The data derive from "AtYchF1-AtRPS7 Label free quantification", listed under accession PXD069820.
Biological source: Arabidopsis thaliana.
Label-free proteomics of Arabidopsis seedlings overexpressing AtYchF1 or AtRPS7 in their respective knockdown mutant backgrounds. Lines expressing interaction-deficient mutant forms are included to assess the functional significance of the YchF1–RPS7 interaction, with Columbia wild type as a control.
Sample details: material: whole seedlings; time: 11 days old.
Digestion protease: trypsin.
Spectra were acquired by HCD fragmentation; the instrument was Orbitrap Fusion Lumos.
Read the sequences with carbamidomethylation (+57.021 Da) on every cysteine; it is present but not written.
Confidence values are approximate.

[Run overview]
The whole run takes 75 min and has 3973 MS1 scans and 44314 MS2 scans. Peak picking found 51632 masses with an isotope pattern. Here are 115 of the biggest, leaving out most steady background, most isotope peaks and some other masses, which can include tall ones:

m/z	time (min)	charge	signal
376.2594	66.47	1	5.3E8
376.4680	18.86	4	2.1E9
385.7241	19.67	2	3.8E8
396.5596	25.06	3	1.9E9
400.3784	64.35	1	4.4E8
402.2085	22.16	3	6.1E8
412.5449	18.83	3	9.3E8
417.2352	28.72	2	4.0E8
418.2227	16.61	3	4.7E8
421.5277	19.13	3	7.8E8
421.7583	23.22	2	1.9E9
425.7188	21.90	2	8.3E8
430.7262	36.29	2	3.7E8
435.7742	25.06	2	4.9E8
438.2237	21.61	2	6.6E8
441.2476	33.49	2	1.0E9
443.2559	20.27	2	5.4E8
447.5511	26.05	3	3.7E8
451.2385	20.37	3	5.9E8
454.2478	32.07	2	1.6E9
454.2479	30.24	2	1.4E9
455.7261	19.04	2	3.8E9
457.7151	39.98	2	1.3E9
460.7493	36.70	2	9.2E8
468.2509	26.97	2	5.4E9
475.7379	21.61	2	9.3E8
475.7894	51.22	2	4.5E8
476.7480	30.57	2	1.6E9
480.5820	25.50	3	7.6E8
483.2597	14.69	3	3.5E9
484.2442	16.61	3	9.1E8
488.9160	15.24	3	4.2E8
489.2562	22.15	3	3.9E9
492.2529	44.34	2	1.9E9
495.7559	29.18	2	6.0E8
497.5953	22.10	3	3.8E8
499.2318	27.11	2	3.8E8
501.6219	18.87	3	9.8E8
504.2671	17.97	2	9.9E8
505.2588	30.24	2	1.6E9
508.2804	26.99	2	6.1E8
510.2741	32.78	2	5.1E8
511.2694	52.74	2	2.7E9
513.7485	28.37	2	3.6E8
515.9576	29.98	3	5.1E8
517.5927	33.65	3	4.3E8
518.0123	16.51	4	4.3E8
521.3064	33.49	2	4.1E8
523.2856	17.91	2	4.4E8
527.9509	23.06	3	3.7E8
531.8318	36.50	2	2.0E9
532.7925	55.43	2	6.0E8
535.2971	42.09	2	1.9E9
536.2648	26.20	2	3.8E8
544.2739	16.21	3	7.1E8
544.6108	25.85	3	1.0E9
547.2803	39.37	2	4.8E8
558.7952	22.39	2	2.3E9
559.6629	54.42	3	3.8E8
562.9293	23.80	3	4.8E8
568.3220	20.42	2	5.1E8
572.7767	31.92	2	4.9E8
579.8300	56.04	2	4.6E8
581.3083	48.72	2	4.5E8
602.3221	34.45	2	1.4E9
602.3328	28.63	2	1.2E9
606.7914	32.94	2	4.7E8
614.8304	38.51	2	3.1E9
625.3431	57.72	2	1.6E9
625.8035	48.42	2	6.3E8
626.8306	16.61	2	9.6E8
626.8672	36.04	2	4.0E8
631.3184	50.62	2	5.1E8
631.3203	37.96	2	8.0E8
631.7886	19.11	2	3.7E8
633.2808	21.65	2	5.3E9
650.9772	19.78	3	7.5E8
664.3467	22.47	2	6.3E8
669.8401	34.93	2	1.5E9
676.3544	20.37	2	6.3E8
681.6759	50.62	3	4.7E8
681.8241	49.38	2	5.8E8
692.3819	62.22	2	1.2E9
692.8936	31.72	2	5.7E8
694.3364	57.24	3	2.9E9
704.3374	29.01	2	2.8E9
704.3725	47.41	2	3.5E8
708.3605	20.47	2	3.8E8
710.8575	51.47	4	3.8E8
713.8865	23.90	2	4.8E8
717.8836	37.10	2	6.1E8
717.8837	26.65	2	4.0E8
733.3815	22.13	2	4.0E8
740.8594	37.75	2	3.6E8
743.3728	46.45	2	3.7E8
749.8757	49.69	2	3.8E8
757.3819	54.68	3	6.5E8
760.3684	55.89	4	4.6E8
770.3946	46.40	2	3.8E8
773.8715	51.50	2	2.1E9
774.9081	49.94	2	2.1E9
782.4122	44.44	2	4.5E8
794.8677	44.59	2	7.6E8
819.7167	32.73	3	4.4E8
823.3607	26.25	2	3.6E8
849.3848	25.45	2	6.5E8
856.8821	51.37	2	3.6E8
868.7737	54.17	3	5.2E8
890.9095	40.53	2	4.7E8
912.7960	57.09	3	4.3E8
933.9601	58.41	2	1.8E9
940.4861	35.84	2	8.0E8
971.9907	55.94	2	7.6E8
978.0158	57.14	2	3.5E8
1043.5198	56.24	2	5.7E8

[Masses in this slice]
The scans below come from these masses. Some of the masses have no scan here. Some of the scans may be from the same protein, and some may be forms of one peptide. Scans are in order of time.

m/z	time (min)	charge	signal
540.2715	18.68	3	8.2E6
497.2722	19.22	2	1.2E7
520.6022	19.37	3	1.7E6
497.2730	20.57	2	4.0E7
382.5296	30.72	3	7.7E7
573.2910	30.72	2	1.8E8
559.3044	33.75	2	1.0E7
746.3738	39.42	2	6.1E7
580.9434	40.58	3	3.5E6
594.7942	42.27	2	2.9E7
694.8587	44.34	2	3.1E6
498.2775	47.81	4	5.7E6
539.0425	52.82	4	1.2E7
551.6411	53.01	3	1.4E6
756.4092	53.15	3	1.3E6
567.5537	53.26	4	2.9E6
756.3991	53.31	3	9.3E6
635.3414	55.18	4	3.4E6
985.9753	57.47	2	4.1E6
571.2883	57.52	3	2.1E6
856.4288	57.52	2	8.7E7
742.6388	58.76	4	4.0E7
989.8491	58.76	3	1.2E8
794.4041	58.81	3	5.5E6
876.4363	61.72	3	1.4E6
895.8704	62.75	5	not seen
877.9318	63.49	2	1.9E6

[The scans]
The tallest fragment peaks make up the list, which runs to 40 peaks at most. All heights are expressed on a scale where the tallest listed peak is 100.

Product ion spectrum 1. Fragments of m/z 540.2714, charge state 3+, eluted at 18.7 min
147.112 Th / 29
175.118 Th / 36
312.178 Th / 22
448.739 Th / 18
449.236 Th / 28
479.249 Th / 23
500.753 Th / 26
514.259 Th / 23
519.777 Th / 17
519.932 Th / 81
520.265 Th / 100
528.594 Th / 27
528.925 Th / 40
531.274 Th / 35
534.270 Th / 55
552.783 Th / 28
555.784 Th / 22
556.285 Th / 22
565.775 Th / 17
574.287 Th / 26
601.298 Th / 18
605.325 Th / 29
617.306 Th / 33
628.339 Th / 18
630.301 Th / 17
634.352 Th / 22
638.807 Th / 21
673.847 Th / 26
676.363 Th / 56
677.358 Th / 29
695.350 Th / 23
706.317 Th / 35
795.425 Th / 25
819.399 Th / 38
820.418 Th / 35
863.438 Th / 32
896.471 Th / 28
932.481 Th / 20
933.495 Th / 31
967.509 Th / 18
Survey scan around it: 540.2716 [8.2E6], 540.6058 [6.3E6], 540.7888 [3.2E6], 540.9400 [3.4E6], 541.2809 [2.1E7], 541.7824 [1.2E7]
Likeliest peptide: QTLEFHWGK[Carbamyl]HHR (0.60) or [Carbamyl]-QTLEFHWGKHHR (0.25)
Same sequence; the site is what is uncertain.
Ion assignments (top candidate): 175.118 is y1, 312.178 is y2, 449.236 is y3, 677.358 is y5, 863.438 is y6, 500.753 is y7^2+, 574.287 is y8^2+, 638.807 is y9^2+, 695.350 is y10^2+, 565.775 is y8-NH3^2+, 630.301 is y9-NH3^2+, 601.298 is b5-H2O, 534.270 is p-H2O^3+

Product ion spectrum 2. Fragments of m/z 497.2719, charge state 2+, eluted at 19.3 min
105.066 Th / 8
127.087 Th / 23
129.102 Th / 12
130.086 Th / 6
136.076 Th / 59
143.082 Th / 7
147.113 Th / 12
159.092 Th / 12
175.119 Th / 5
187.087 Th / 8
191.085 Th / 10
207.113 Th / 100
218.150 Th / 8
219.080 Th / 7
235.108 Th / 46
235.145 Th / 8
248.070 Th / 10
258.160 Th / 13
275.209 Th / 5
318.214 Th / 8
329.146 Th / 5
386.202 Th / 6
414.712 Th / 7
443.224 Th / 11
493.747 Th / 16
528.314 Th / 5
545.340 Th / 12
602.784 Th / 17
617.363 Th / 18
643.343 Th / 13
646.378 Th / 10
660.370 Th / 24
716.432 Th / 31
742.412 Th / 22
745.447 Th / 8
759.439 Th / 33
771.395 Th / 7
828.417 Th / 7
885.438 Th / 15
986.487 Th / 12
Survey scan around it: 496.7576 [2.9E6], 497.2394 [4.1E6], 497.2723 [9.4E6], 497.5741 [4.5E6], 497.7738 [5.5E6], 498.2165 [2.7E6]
Likeliest peptide: AYVDNLK[Carbamyl]K (0.90)
Ion assignments: 147.113 is y1, 318.214 is y2, 545.340 is y4, 660.370 is y5, 759.439 is y6, 235.108 is b2, 129.102 is y1-H2O, 130.086 is y1-NH3, 528.314 is y4-NH3, 643.343 is y5-NH3, 742.412 is y6-NH3, 207.113 is a2, 329.146 is internal-VDN, 136.076 is imm Y

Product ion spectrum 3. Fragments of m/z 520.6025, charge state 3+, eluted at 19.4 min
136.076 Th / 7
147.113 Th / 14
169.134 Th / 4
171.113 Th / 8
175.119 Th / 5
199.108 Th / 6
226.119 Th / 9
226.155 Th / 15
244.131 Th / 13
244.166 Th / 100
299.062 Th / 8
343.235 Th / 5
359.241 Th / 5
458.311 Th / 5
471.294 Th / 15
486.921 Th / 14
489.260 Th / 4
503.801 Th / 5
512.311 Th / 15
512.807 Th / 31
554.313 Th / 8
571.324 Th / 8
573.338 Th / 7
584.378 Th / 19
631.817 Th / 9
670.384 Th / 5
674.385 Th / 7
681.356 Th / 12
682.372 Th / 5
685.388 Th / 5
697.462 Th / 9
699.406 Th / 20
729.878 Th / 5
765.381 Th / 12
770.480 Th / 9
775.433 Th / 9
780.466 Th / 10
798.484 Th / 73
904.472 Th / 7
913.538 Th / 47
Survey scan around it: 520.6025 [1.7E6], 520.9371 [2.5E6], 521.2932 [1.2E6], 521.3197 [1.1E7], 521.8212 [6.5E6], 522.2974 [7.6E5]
Likeliest peptide: TPVDDKETTDVAIR (0.90)
Ion assignments: 175.119 is y1, 359.241 is y3, 458.311 is y4, 573.338 is y5, 674.385 is y6, 775.433 is y7, 904.472 is y8, 631.817 is y11^2+, 681.356 is y12^2+, 729.878 is y13^2+, 486.921 is y13^3+, 199.108 is b2, 171.113 is a2
Likely co-fragmented peptide: KDTIIGAVPK (2+, m/z 521.32): 147.113 is y1, 244.131 is b2, 244.166 is y2, 343.235 is y3, 471.294 is y5, 584.378 is y6, 697.462 is y7, 699.406 is b7, 913.538 is y9

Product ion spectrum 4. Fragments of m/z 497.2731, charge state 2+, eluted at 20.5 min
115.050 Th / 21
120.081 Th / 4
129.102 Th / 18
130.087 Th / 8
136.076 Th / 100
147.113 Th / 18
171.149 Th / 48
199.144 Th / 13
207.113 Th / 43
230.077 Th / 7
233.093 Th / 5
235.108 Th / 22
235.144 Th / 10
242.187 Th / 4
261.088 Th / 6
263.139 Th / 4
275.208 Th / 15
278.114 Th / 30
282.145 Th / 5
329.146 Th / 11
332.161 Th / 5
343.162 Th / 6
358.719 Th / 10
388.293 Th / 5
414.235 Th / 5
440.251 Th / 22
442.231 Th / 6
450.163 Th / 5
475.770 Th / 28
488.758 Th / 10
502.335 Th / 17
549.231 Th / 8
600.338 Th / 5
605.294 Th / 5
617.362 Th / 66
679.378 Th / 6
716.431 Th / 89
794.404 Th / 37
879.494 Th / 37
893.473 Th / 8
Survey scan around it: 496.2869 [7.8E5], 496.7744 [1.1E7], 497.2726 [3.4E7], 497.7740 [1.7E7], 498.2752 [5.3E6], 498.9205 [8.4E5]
Likeliest peptide: [Carbamyl]-AYVDNLKK (0.85)
Ion assignments: 147.113 is y1, 275.208 is y2, 388.293 is y3, 502.335 is y4, 617.362 is y5, 716.431 is y6, 358.719 is y6^2+, 879.494 is y7, 440.251 is y7^2+, 115.050 is b1, 278.114 is b2, 129.102 is y1-H2O, 130.087 is y1-NH3, 600.338 is y5-NH3, 488.758 is p-NH3^2+, 230.077 is internal-DN, 235.144 is internal-YV-CO, 242.187 is internal-LK, 263.139 is internal-YV, 329.146 is internal-VDN, 343.162 is internal-DNL, 442.231 is internal-VDNL, 136.076 is imm Y

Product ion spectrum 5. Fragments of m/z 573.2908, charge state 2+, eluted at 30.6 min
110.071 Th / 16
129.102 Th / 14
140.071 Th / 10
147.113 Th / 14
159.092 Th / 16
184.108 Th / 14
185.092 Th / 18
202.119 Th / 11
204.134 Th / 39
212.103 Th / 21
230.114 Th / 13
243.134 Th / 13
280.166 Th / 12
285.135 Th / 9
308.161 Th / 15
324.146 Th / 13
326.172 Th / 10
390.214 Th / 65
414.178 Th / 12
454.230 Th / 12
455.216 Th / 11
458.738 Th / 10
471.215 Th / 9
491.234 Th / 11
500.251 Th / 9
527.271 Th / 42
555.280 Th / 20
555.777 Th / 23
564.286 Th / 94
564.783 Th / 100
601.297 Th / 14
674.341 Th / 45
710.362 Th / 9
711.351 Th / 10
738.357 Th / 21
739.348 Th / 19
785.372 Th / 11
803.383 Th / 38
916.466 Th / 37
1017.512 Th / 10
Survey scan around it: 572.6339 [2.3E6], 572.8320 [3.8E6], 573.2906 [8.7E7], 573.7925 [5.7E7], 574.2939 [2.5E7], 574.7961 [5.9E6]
Likeliest peptide: QTLEFHWGK (0.99)
Ion assignments: 147.113 is y1, 204.134 is y2, 390.214 is y3, 527.271 is y4, 674.341 is y5, 803.383 is y6, 916.466 is y7, 458.738 is y7^2+, 1017.512 is y8, 230.114 is b2, 129.102 is y1-H2O, 785.372 is y6-H2O, 500.251 is y8-H2O^2+, 212.103 is b2-H2O, 326.172 is b3-NH3, 454.230 is b4-H2O, 455.216 is b4-NH3, 601.297 is b5-H2O, 738.357 is b6-H2O, 739.348 is b6-NH3, 491.234 is b8-H2O^2+, 202.119 is a2, 564.286 is p-H2O^2+, 564.783 is p-NH3^2+, 243.134 is internal-LE, 285.135 is internal-FH, 324.146 is internal-HW, 414.178 is internal-EFH, 471.215 is internal-FHW, 110.071 is imm H, 159.092 is imm W

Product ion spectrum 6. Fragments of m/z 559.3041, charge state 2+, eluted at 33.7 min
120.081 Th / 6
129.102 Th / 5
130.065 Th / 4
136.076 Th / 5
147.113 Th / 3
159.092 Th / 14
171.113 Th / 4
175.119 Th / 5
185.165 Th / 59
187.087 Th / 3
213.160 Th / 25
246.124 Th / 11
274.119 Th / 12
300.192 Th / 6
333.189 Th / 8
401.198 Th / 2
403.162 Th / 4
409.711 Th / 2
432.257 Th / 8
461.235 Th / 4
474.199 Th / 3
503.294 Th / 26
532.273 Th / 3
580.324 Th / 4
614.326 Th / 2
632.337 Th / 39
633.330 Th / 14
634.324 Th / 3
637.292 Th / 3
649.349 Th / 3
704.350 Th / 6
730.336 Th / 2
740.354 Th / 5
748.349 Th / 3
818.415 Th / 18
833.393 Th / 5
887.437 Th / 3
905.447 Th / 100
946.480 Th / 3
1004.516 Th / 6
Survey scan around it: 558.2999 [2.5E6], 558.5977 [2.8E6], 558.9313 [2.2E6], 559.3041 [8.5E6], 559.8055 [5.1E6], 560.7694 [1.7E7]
Likeliest peptide: LVSWEAVSAR (0.99)
Ion assignments: 175.119 is y1, 333.189 is y3, 432.257 is y4, 503.294 is y5, 632.337 is y6, 818.415 is y7, 409.711 is y7^2+, 905.447 is y8, 1004.516 is y9, 213.160 is b2, 300.192 is b3, 614.326 is y6-H2O, 401.198 is y7-NH3^2+, 887.437 is y8-H2O, 185.165 is a2, 171.113 is internal-AV, 246.124 is internal-SW-CO, 274.119 is internal-SW, 403.162 is internal-SWE, 474.199 is internal-SWEA, 159.092 is imm W

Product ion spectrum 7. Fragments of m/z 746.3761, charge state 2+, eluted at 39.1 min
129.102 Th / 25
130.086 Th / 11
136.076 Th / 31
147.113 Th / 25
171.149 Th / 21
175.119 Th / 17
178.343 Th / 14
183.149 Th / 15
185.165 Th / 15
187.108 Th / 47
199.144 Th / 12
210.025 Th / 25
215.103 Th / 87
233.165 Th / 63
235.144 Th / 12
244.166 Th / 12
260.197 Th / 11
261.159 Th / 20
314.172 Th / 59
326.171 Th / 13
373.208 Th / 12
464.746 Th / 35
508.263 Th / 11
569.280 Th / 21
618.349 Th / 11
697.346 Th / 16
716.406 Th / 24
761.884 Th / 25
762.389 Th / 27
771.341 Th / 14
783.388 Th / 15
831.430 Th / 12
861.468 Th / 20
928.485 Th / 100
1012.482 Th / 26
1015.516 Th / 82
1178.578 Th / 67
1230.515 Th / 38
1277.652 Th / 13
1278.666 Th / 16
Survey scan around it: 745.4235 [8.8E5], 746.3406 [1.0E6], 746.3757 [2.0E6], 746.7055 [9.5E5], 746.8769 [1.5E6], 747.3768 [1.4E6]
Likeliest peptide: DVVYSPDNNLSLR (0.99)
Ion assignments: 175.119 is y1, 716.406 is y6, 831.430 is y7, 928.485 is y8, 464.746 is y8^2+, 1015.516 is y9, 508.263 is y9^2+, 1178.578 is y10, 1277.652 is y11, 215.103 is b2, 314.172 is b3, 187.108 is a2, 171.149 is internal-VV-CO, 199.144 is internal-VV, 136.076 is imm Y, 1278.666 is y11 M+1

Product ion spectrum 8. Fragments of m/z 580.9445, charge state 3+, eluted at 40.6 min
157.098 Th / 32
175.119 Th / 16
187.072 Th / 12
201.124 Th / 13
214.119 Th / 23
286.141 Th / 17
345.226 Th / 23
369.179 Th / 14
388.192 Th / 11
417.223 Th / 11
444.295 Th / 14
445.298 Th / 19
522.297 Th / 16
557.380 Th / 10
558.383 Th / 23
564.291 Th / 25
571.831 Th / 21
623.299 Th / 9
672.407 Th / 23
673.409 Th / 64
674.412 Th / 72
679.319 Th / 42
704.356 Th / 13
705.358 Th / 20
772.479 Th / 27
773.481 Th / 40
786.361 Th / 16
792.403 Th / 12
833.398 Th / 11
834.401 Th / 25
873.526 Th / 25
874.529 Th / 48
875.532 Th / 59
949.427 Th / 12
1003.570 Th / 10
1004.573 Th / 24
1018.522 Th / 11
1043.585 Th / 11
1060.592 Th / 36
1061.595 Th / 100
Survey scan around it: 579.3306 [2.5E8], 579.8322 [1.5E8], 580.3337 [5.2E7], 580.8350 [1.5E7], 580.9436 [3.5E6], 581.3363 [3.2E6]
Likeliest peptide: VWEHAYYLDFQNR (0.99)
Ion assignments: 175.119 is y1, 417.223 is y3, 564.291 is y4, 679.319 is y5, 792.403 is y6, 623.299 is b5, 786.361 is b6, 949.427 is b7, 388.192 is y6-NH3^2+

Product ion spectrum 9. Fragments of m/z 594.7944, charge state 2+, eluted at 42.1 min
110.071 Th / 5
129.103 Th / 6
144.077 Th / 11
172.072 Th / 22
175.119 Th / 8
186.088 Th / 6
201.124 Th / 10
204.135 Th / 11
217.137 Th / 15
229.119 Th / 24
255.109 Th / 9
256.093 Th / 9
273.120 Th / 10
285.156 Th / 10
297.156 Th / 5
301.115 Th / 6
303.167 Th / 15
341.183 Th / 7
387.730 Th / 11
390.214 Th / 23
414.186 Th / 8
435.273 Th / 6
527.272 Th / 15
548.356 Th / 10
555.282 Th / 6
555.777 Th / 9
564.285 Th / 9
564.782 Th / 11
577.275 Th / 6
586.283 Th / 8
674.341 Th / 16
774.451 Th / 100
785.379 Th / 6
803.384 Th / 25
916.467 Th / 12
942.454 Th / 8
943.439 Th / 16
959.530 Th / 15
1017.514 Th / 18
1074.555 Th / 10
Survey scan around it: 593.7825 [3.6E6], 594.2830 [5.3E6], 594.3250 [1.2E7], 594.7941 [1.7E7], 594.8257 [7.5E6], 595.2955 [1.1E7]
Compared with scan 5, this peptide measures about 43.01 Da heavier. Recurring here: scan 5's y2, y3, y4, y5, y6, y7 and y8. Shifted by that mass: scan 5's b2 to 273.120.
Likeliest peptide: [Carbamyl]-QTLEFHWGK (0.90)
Ion assignments: 204.135 is y2, 390.214 is y3, 527.272 is y4, 674.341 is y5, 803.384 is y6, 916.467 is y7, 1017.514 is y8, 172.072 is b1, 273.120 is b2, 129.103 is y1-H2O, 785.379 is y6-H2O, 255.109 is b2-H2O, 256.093 is b2-NH3, 144.077 is a1, 586.283 is p-NH3^2+, 110.071 is imm H

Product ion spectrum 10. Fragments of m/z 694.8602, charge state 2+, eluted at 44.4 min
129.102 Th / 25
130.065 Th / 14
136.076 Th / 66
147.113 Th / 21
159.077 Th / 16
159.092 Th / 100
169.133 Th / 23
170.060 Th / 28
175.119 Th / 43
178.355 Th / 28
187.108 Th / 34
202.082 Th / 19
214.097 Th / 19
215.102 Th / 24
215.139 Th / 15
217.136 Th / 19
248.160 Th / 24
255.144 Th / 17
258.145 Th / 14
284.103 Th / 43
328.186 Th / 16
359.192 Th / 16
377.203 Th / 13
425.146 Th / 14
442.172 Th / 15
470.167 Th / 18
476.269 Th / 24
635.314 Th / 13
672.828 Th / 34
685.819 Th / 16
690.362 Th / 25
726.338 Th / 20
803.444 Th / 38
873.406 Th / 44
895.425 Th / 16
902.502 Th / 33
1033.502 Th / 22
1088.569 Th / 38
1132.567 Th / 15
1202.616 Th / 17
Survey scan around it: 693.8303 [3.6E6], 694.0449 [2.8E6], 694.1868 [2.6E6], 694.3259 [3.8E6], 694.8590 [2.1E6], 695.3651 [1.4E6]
Likeliest peptide: WNGEVLDVVETK (0.99)
Ion assignments: 147.113 is y1, 248.160 is y2, 377.203 is y3, 476.269 is y4, 690.362 is y6, 803.444 is y7, 902.502 is y8, 1088.569 is y10, 1202.616 is y11, 129.102 is y1-H2O, 359.192 is y3-H2O, 284.103 is b2-NH3, 470.167 is b4-NH3, 895.425 is b8-H2O, 187.108 is internal-DV-CO, 215.102 is internal-DV, 328.186 is internal-VLD, 159.092 is imm W

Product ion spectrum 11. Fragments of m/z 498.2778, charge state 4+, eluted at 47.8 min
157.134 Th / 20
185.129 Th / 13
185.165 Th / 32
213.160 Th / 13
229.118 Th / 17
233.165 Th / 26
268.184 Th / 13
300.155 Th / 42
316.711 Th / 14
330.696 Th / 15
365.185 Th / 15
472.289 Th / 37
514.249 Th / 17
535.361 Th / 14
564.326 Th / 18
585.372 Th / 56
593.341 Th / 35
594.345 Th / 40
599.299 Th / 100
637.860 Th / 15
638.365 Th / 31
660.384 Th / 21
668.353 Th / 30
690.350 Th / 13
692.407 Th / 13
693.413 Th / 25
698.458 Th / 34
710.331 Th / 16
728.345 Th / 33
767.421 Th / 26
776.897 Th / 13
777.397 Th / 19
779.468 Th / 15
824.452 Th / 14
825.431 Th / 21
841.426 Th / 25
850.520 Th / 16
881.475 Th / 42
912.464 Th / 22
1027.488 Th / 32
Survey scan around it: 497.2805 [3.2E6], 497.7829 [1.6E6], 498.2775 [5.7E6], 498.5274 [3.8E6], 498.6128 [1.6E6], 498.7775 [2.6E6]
Likeliest peptide: VLKPPPFALDALEPHMSK (0.99)
Ion assignments: 365.185 is y3, 599.299 is y5, 300.155 is y5^2+, 728.345 is y6, 841.426 is y7, 912.464 is y8, 1027.488 is y9, 514.249 is y9^2+, 776.897 is y14^2+, 825.431 is y15^2+, 213.160 is b2, 535.361 is b5, 268.184 is b5^2+, 316.711 is b6^2+, 850.520 is b8, 710.331 is y6-H2O, 185.165 is a2, 157.134 is internal-AL-CO, 185.129 is internal-AL, 229.118 is internal-LD, 777.397 is y14^2+ M+1

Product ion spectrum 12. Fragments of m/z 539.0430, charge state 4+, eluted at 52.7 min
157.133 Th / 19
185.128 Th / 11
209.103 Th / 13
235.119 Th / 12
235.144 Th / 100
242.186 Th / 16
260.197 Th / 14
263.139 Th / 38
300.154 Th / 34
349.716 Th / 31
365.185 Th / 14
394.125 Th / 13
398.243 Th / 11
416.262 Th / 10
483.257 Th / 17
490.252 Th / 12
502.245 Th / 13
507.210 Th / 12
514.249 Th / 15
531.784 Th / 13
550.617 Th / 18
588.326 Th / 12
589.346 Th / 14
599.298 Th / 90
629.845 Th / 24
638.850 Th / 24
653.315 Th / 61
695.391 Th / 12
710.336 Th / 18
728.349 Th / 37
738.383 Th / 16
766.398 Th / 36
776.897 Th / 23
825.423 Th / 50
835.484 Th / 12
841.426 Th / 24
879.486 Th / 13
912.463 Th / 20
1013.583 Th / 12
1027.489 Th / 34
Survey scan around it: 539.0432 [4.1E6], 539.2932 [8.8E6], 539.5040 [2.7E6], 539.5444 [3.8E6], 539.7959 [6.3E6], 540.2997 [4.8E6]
Relative to scan 11, this peptide measures about 163.06 Da heavier. Shared peaks include scan 11's y5, y5^2+, y7, y8, y9, y9^2+, y14^2+ and y15^2+. Moved by the same mass, divided by the ion's charge: that scan's b5^2+ to 349.716 (b6^2+ here), b6^2+ to 398.243 (b7^2+ here), b8 to 1013.583 (b9 here).
Likeliest peptide: YVLKPPPFALDALEPHMSK (0.99)
Ion assignments: 365.185 is y3, 502.245 is y4, 599.298 is y5, 300.154 is y5^2+, 841.426 is y7, 912.463 is y8, 1027.489 is y9, 514.249 is y9^2+, 776.897 is y14^2+, 825.423 is y15^2+, 550.617 is y15^3+, 263.139 is b2, 349.716 is b6^2+, 398.243 is b7^2+, 1013.583 is b9, 710.336 is y6-H2O, 235.144 is a2, 157.133 is internal-AL-CO, 185.128 is internal-AL, 235.119 is internal-PH, 242.186 is internal-LK

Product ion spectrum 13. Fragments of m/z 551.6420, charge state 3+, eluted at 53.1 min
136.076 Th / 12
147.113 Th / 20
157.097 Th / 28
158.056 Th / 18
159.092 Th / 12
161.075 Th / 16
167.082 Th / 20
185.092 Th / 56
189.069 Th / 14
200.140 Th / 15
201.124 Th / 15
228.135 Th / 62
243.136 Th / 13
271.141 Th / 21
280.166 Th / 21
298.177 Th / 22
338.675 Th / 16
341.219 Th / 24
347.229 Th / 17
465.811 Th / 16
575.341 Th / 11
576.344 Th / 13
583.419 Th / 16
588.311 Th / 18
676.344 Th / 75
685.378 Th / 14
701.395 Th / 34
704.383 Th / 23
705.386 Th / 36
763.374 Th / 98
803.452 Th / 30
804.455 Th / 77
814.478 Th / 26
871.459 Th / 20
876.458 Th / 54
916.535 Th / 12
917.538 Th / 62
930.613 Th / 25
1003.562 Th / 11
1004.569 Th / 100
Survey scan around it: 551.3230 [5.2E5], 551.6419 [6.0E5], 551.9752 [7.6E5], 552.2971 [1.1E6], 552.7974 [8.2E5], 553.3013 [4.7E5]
Likeliest peptide: GMLEEYPLHPLLLK (0.90)
Ion assignments: 147.113 is y1, 583.419 is y5, 930.613 is y8, 465.811 is y8^2+, 189.069 is b2, 161.075 is a2, 136.076 is imm Y

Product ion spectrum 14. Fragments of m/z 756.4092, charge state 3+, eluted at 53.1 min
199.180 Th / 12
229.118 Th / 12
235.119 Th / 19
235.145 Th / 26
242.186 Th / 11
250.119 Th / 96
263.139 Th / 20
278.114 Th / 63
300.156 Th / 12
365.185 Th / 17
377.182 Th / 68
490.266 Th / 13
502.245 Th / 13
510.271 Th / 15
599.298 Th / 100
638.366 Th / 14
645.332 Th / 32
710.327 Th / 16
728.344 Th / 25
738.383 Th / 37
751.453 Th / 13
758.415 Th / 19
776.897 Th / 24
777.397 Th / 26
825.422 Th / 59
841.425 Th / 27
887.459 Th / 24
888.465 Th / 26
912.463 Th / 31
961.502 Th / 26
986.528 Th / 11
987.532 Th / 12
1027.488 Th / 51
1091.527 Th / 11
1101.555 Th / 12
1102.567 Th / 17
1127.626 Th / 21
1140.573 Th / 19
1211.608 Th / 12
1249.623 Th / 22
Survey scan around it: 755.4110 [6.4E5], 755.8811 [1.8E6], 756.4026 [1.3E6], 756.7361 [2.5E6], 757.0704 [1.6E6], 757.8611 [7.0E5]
Compared with scan 12, this peptide measures about 114.06 Da heavier. The peaks in common include that scan's y4, y5, y5^2+, y7, y8, y9, y14^2+ and y15^2+. Shifted by that mass: scan 12's b9 to 1127.626 (b10 here).
Likeliest peptide: NYVLKPPPFALDALEPHMSK (0.90)
Ion assignments: 365.185 is y3, 502.245 is y4, 599.298 is y5, 300.156 is y5^2+, 728.344 is y6, 841.425 is y7, 912.463 is y8, 1027.488 is y9, 1140.573 is y10, 1211.608 is y11, 776.897 is y14^2+, 825.422 is y15^2+, 278.114 is b2, 377.182 is b3, 490.266 is b4, 1127.626 is b10, 710.327 is y6-H2O, 250.119 is a2, 229.118 is internal-LD, 235.119 is internal-PH, 235.145 is internal-YV-CO, 242.186 is internal-LK, 263.139 is internal-YV, 510.271 is internal-PPPFA, 777.397 is y14^2+ M+1

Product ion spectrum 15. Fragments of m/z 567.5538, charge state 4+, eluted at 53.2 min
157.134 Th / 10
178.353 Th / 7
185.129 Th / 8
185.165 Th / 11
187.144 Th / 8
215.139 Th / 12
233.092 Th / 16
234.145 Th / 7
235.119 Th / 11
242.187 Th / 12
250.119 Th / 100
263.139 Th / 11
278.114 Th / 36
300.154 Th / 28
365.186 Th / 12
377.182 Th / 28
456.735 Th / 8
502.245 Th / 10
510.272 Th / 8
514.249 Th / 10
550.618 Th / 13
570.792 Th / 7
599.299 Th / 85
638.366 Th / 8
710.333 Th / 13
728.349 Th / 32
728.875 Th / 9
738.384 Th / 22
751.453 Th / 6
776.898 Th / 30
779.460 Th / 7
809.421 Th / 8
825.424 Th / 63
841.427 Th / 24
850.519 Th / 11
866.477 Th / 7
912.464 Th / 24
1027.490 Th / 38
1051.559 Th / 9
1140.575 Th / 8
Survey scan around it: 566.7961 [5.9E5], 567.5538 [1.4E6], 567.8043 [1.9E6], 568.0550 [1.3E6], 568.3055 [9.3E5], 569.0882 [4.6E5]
Same neutral mass as scan 14, at another charge and at about the same time. Shared peaks include that scan's y5^2+, y6, y7, y8, y9, y10, y14^2+ and y15^2+.
Likeliest peptide: NYVLKPPPFALDALEPHMSK (0.99)
Ion assignments: 234.145 is y2, 365.186 is y3, 502.245 is y4, 599.299 is y5, 300.154 is y5^2+, 728.349 is y6, 841.427 is y7, 912.464 is y8, 456.735 is y8^2+, 1027.490 is y9, 514.249 is y9^2+, 1140.575 is y10, 570.792 is y10^2+, 776.898 is y14^2+, 825.424 is y15^2+, 550.618 is y15^3+, 278.114 is b2, 377.182 is b3, 710.333 is y6-H2O, 250.119 is a2, 157.134 is internal-AL-CO, 185.129 is internal-AL, 235.119 is internal-PH, 242.187 is internal-LK, 263.139 is internal-YV, 510.272 is internal-PPPFA

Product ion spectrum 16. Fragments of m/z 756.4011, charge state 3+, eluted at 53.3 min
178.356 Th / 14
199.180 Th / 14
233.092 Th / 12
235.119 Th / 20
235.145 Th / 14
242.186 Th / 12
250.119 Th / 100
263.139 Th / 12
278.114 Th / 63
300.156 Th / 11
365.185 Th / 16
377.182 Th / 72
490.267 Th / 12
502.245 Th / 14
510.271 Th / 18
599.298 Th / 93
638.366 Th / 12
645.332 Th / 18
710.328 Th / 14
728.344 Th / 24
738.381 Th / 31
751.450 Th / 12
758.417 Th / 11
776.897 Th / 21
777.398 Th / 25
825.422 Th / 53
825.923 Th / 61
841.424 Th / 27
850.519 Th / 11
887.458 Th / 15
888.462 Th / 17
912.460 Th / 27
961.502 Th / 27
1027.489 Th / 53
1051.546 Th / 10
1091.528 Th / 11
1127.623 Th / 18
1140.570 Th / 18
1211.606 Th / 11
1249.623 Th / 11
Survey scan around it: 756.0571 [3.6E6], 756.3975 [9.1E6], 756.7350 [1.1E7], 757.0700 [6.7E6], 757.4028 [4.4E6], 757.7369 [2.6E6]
Same neutral mass as scan 15, at another charge and at about the same time. Recurring here: that scan's y5^2+, y6, y7, y8, y9, y10, y14^2+ and y15^2+.
Likeliest peptide: NYVLKPPPFALDALEPHMSK (0.99)
Ion assignments: 365.185 is y3, 502.245 is y4, 599.298 is y5, 300.156 is y5^2+, 728.344 is y6, 841.424 is y7, 912.460 is y8, 1027.489 is y9, 1140.570 is y10, 1211.606 is y11, 776.897 is y14^2+, 825.422 is y15^2+, 278.114 is b2, 377.182 is b3, 490.267 is b4, 1127.623 is b10, 710.328 is y6-H2O, 250.119 is a2, 235.119 is internal-PH, 235.145 is internal-YV-CO, 242.186 is internal-LK, 263.139 is internal-YV, 510.271 is internal-PPPFA, 777.398 is y14^2+ M+1, 825.923 is y15^2+ M+1

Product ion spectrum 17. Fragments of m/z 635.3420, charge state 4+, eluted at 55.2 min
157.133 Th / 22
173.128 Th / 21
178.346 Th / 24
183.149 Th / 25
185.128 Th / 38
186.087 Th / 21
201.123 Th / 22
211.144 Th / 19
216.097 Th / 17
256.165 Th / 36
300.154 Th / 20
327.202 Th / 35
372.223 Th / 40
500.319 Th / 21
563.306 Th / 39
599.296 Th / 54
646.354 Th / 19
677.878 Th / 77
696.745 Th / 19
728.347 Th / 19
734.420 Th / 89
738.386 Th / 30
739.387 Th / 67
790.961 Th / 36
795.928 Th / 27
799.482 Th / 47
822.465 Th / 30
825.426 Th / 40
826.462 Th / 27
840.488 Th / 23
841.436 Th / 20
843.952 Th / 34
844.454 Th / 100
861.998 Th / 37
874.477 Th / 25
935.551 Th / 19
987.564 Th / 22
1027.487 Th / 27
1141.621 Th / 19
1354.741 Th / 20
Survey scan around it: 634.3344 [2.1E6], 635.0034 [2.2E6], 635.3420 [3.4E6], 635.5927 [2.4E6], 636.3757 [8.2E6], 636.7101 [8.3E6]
Compared with scan 14, this peptide measures about 271.13 Da heavier. Shared peaks include scan 14's y5, y5^2+, y6, y7, y9 and y15^2+.
Likeliest peptide: VTANYVLKPPPFALDALEPHMSK (0.90)
Ion assignments: 599.296 is y5, 300.154 is y5^2+, 728.347 is y6, 841.436 is y7, 1027.487 is y9, 825.426 is y15^2+, 201.123 is b2, 173.128 is a2

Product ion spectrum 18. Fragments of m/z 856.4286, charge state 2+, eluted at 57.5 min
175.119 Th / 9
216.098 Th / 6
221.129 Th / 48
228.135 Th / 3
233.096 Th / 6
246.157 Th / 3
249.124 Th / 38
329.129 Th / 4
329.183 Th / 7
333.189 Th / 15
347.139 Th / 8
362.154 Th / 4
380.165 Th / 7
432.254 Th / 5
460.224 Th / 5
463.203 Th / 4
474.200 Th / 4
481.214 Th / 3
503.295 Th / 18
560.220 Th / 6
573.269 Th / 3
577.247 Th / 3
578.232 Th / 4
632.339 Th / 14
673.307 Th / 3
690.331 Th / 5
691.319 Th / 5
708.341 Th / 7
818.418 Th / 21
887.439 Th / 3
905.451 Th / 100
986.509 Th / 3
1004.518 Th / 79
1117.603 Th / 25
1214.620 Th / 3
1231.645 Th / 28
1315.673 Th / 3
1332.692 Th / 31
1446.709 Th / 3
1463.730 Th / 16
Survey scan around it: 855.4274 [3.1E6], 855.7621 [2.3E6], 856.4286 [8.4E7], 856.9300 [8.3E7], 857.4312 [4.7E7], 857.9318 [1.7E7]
Compared with scan 6, this peptide measures about 594.25 Da heavier. The peaks in common include scan 6's y1, y3, y4, y5, y6, y7, y8 and y9.
Likeliest peptide: TFMTNLVSWEAVSAR (0.99)
Ion assignments: 175.119 is y1, 246.157 is y2, 333.189 is y3, 432.254 is y4, 503.295 is y5, 632.339 is y6, 818.418 is y7, 905.451 is y8, 1004.518 is y9, 1117.603 is y10, 1231.645 is y11, 1332.692 is y12, 1463.730 is y13, 249.124 is b2, 380.165 is b3, 481.214 is b4, 708.341 is b6, 887.439 is y8-H2O, 986.509 is y9-H2O, 1214.620 is y11-NH3, 1315.673 is y12-NH3, 1446.709 is y13-NH3, 362.154 is b3-H2O, 463.203 is b4-H2O, 577.247 is b5-H2O, 578.232 is b5-NH3, 690.331 is b6-H2O, 691.319 is b6-NH3, 221.129 is a2, 216.098 is internal-TN, 228.135 is internal-NL, 233.096 is internal-MT, 329.129 is internal-MTN-H2O, 329.183 is internal-TNL, 347.139 is internal-MTN, 460.224 is internal-MTNL, 474.200 is internal-SWEA

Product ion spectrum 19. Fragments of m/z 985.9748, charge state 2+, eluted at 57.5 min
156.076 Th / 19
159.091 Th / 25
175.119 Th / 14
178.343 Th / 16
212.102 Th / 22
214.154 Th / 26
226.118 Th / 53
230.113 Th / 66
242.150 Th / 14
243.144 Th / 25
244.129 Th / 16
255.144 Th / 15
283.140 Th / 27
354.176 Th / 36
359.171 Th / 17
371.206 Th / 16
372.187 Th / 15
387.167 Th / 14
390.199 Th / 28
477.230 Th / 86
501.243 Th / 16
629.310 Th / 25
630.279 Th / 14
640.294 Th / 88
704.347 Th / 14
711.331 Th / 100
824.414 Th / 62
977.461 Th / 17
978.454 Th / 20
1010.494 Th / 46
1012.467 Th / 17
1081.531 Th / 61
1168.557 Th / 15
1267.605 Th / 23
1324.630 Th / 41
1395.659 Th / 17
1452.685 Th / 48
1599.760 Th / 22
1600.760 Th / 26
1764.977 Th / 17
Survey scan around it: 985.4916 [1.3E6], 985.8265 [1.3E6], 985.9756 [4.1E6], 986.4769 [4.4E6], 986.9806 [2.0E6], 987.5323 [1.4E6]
Likeliest peptide: AATQFGAGWAWLAYSNEK (0.99)
Ion assignments: 390.199 is y3, 477.230 is y4, 640.294 is y5, 711.331 is y6, 824.414 is y7, 1010.494 is y8, 1081.531 is y9, 1267.605 is y10, 1324.630 is y11, 1395.659 is y12, 1452.685 is y13, 1599.760 is y14, 244.129 is b3, 372.187 is b4, 226.118 is b3-H2O, 354.176 is b4-H2O, 501.243 is b5-H2O, 629.310 is b7-H2O, 977.461 is p-NH3^2+, 212.102 is internal-TQ-H2O, 230.113 is internal-TQ, 371.206 is internal-AWL, 159.091 is imm W, 1600.760 is y14 M+1

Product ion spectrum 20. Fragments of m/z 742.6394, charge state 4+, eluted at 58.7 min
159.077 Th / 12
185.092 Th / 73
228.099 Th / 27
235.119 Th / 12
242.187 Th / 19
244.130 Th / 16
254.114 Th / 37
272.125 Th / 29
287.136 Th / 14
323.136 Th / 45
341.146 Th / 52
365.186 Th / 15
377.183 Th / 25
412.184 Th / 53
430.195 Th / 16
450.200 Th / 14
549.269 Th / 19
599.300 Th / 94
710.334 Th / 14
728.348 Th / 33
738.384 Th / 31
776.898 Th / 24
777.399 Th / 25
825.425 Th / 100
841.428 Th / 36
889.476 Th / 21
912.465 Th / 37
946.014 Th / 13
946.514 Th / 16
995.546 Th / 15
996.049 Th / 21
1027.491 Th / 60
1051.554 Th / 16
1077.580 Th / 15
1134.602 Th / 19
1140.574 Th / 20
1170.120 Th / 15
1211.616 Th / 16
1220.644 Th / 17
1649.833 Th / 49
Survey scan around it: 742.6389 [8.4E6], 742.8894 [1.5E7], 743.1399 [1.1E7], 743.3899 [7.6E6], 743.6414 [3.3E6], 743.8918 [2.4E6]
Relative to scan 17, this peptide measures about 429.19 Da heavier. The peaks in common include that scan's y5, y6, y7, y9 and y15^2+.
Likeliest peptide: [Acetyl]-AASSAVTANYVLKPPPFALDALEPHMSK (0.99)
Ion assignments: 365.186 is y3, 599.300 is y5, 728.348 is y6, 841.428 is y7, 912.465 is y8, 1027.491 is y9, 1140.574 is y10, 1211.616 is y11, 776.898 is y14^2+, 1649.833 is y15, 825.425 is y15^2+, 889.476 is y16^2+, 946.014 is y17^2+, 995.546 is y18^2+, 185.092 is b2, 272.125 is b3, 430.195 is b5, 710.334 is y6-H2O, 254.114 is b3-H2O, 341.146 is b4-H2O, 412.184 is b5-H2O, 244.130 is a3, 738.384 is p-NH3^4+, 159.077 is internal-AS, 235.119 is internal-PH, 242.187 is internal-LK, 287.136 is internal-TAN, 377.183 is internal-NYV, 450.200 is internal-TANY, 777.399 is y14^2+ M+1, 946.514 is y17^2+ M+1, 996.049 is y18^2+ M+1

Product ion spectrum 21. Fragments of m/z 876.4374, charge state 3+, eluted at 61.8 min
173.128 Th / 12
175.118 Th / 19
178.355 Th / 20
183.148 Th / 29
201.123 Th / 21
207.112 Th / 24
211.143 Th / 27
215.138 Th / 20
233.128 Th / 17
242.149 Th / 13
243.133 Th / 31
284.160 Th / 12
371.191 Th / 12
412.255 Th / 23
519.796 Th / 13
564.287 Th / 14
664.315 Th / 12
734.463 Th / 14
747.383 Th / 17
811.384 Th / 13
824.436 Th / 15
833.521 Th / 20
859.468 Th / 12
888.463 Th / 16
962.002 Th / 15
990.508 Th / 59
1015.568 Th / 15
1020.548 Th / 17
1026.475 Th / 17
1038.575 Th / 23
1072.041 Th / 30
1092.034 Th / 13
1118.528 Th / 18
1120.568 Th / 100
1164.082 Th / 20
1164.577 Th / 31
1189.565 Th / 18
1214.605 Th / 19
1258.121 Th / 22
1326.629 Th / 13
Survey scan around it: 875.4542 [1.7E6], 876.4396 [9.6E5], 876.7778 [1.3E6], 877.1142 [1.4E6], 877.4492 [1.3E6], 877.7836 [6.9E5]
Likeliest peptide: SFPLLTIDVWEHAYYLDFQNR (0.90)
Ion assignments: 175.118 is y1, 564.287 is y4, 1118.528 is y8, 1189.565 is y9, 1326.629 is y10, 1092.034 is y17^2+, 1026.475 is y16-H2O^2+, 207.112 is a2

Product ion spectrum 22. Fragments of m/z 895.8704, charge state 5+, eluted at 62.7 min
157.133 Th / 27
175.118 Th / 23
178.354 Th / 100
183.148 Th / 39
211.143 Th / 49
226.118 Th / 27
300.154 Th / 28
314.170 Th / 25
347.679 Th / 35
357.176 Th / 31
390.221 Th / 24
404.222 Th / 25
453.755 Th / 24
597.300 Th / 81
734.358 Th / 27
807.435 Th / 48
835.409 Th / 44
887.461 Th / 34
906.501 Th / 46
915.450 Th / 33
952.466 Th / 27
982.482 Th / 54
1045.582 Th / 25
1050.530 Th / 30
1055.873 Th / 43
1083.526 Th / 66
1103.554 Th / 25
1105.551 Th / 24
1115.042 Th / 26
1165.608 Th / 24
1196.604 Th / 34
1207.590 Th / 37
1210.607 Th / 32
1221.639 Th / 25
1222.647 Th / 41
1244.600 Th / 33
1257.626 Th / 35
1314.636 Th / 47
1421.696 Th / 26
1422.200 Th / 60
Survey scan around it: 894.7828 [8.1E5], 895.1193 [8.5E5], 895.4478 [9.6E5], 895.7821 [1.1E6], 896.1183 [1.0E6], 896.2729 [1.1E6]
Likeliest peptide: TPNAVNPLVLGSFPLLTIDVWEHAYYLDFQNRRPDYIK (0.60)
Ion assignments: 1207.590 is y18^2+, 1314.636 is y20^2+, 1421.696 is y22^2+, 1055.873 is y25^3+, 597.300 is b6, 807.435 is b8, 906.501 is b9, 1105.551 is y17-H2O^2+, 1422.200 is y22^2+ M+1

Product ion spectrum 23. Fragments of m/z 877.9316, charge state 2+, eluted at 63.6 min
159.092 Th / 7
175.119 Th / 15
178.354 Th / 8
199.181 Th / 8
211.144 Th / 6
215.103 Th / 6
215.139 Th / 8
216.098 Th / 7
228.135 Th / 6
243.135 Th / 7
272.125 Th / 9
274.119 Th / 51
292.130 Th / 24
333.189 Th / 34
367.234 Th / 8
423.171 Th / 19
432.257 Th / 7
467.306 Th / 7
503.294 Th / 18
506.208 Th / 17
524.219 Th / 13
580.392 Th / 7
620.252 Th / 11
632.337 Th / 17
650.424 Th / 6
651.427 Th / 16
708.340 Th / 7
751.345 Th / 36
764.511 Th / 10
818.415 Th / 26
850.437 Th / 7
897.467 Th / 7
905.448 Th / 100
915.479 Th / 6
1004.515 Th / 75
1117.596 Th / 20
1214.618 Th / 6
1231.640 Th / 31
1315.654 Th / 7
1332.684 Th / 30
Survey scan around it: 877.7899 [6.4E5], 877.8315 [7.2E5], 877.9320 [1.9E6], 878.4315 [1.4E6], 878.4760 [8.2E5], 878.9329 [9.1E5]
Compared with scan 18, this peptide measures about 43.01 Da heavier. The peaks in common include that scan's y5, y6, y7, y8, y9, y10, y11 and y12. Shifted by that mass: scan 18's b2 to 292.130, b3 to 423.171, b4 to 524.219, b6 to 751.345.
Likeliest peptide: [Carbamyl]-TFMTNLVSWEAVSAR (0.90)
Ion assignments: 175.119 is y1, 333.189 is y3, 432.257 is y4, 503.294 is y5, 632.337 is y6, 818.415 is y7, 905.448 is y8, 1004.515 is y9, 1117.596 is y10, 1231.640 is y11, 1332.684 is y12, 292.130 is b2, 423.171 is b3, 524.219 is b4, 751.345 is b6, 1214.618 is y11-NH3, 1315.654 is y12-NH3, 274.119 is b2-H2O, 506.208 is b4-H2O, 620.252 is b5-H2O, 216.098 is internal-TN, 228.135 is internal-NL, 159.092 is imm W

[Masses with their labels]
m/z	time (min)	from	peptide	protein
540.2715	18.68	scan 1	QTLEFHWGK[Carbamyl]HHR (site uncertain)	FSD1
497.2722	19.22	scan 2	AYVDNLK[Carbamyl]K	FSD1
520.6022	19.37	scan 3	TPVDDKETTDVAIR	CXE13
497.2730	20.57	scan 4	[Carbamyl]-AYVDNLKK	FSD1
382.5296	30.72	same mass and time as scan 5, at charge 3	QTLEFHWGK	FSD1
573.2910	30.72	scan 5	QTLEFHWGK	FSD1
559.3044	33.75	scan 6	LVSWEAVSAR	FSD1
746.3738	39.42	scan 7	DVVYSPDNNLSLR	CXE13
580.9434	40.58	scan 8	VWEHAYYLDFQNR	FSD1
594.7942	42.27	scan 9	[Carbamyl]-QTLEFHWGK	FSD1
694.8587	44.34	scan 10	WNGEVLDVVETK	CXE13
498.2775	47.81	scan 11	VLKPPPFALDALEPHMSK	FSD1
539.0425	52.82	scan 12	YVLKPPPFALDALEPHMSK	FSD1
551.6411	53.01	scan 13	GMLEEYPLHPLLLK	Tetratricopeptide repeat (TPR)-like superfamily protein (A0A654E862)
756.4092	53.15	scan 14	NYVLKPPPFALDALEPHMSK	FSD1
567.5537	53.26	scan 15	NYVLKPPPFALDALEPHMSK	FSD1
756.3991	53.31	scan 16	NYVLKPPPFALDALEPHMSK	FSD1
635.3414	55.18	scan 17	VTANYVLKPPPFALDALEPHMSK	FSD1
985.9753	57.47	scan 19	AATQFGAGWAWLAYSNEK	FSD1
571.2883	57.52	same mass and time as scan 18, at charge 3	TFMTNLVSWEAVSAR	FSD1
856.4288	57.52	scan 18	TFMTNLVSWEAVSAR	FSD1
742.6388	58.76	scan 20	[Acetyl]-AASSAVTANYVLKPPPFALDALEPHMSK	FSD1
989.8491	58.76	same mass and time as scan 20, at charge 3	[Acetyl]-AASSAVTANYVLKPPPFALDALEPHMSK	FSD1
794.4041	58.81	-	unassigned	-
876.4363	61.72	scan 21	SFPLLTIDVWEHAYYLDFQNR	FSD1
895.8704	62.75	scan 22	TPNAVNPLVLGSFPLLTIDVWEHAYYLDFQNRRPDYIK (uncertain)	FSD1, if the peptide is right
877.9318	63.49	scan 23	[Carbamyl]-TFMTNLVSWEAVSAR	FSD1

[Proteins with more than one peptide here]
- Scans 1, 2, 4, 5, 6, 8, 9, 11, 12, 14, 15, 16, 17, 18, 19, 20, 21 and 23: 13 peptides of Superoxide dismutase [Fe] 1, chloroplastic (FSD1, P21276). These scans cover residues 2-49, 128-145, 162-182 and 189-203 of its 212 residues. Scan 22 may belong here too.
- Scans 3, 7 and 10: 3 peptides of Probable carboxylesterase 13 (CXE13, Q9SMM9). These scans cover residues 44-56, 207-220 and 287-298 of its 329 residues.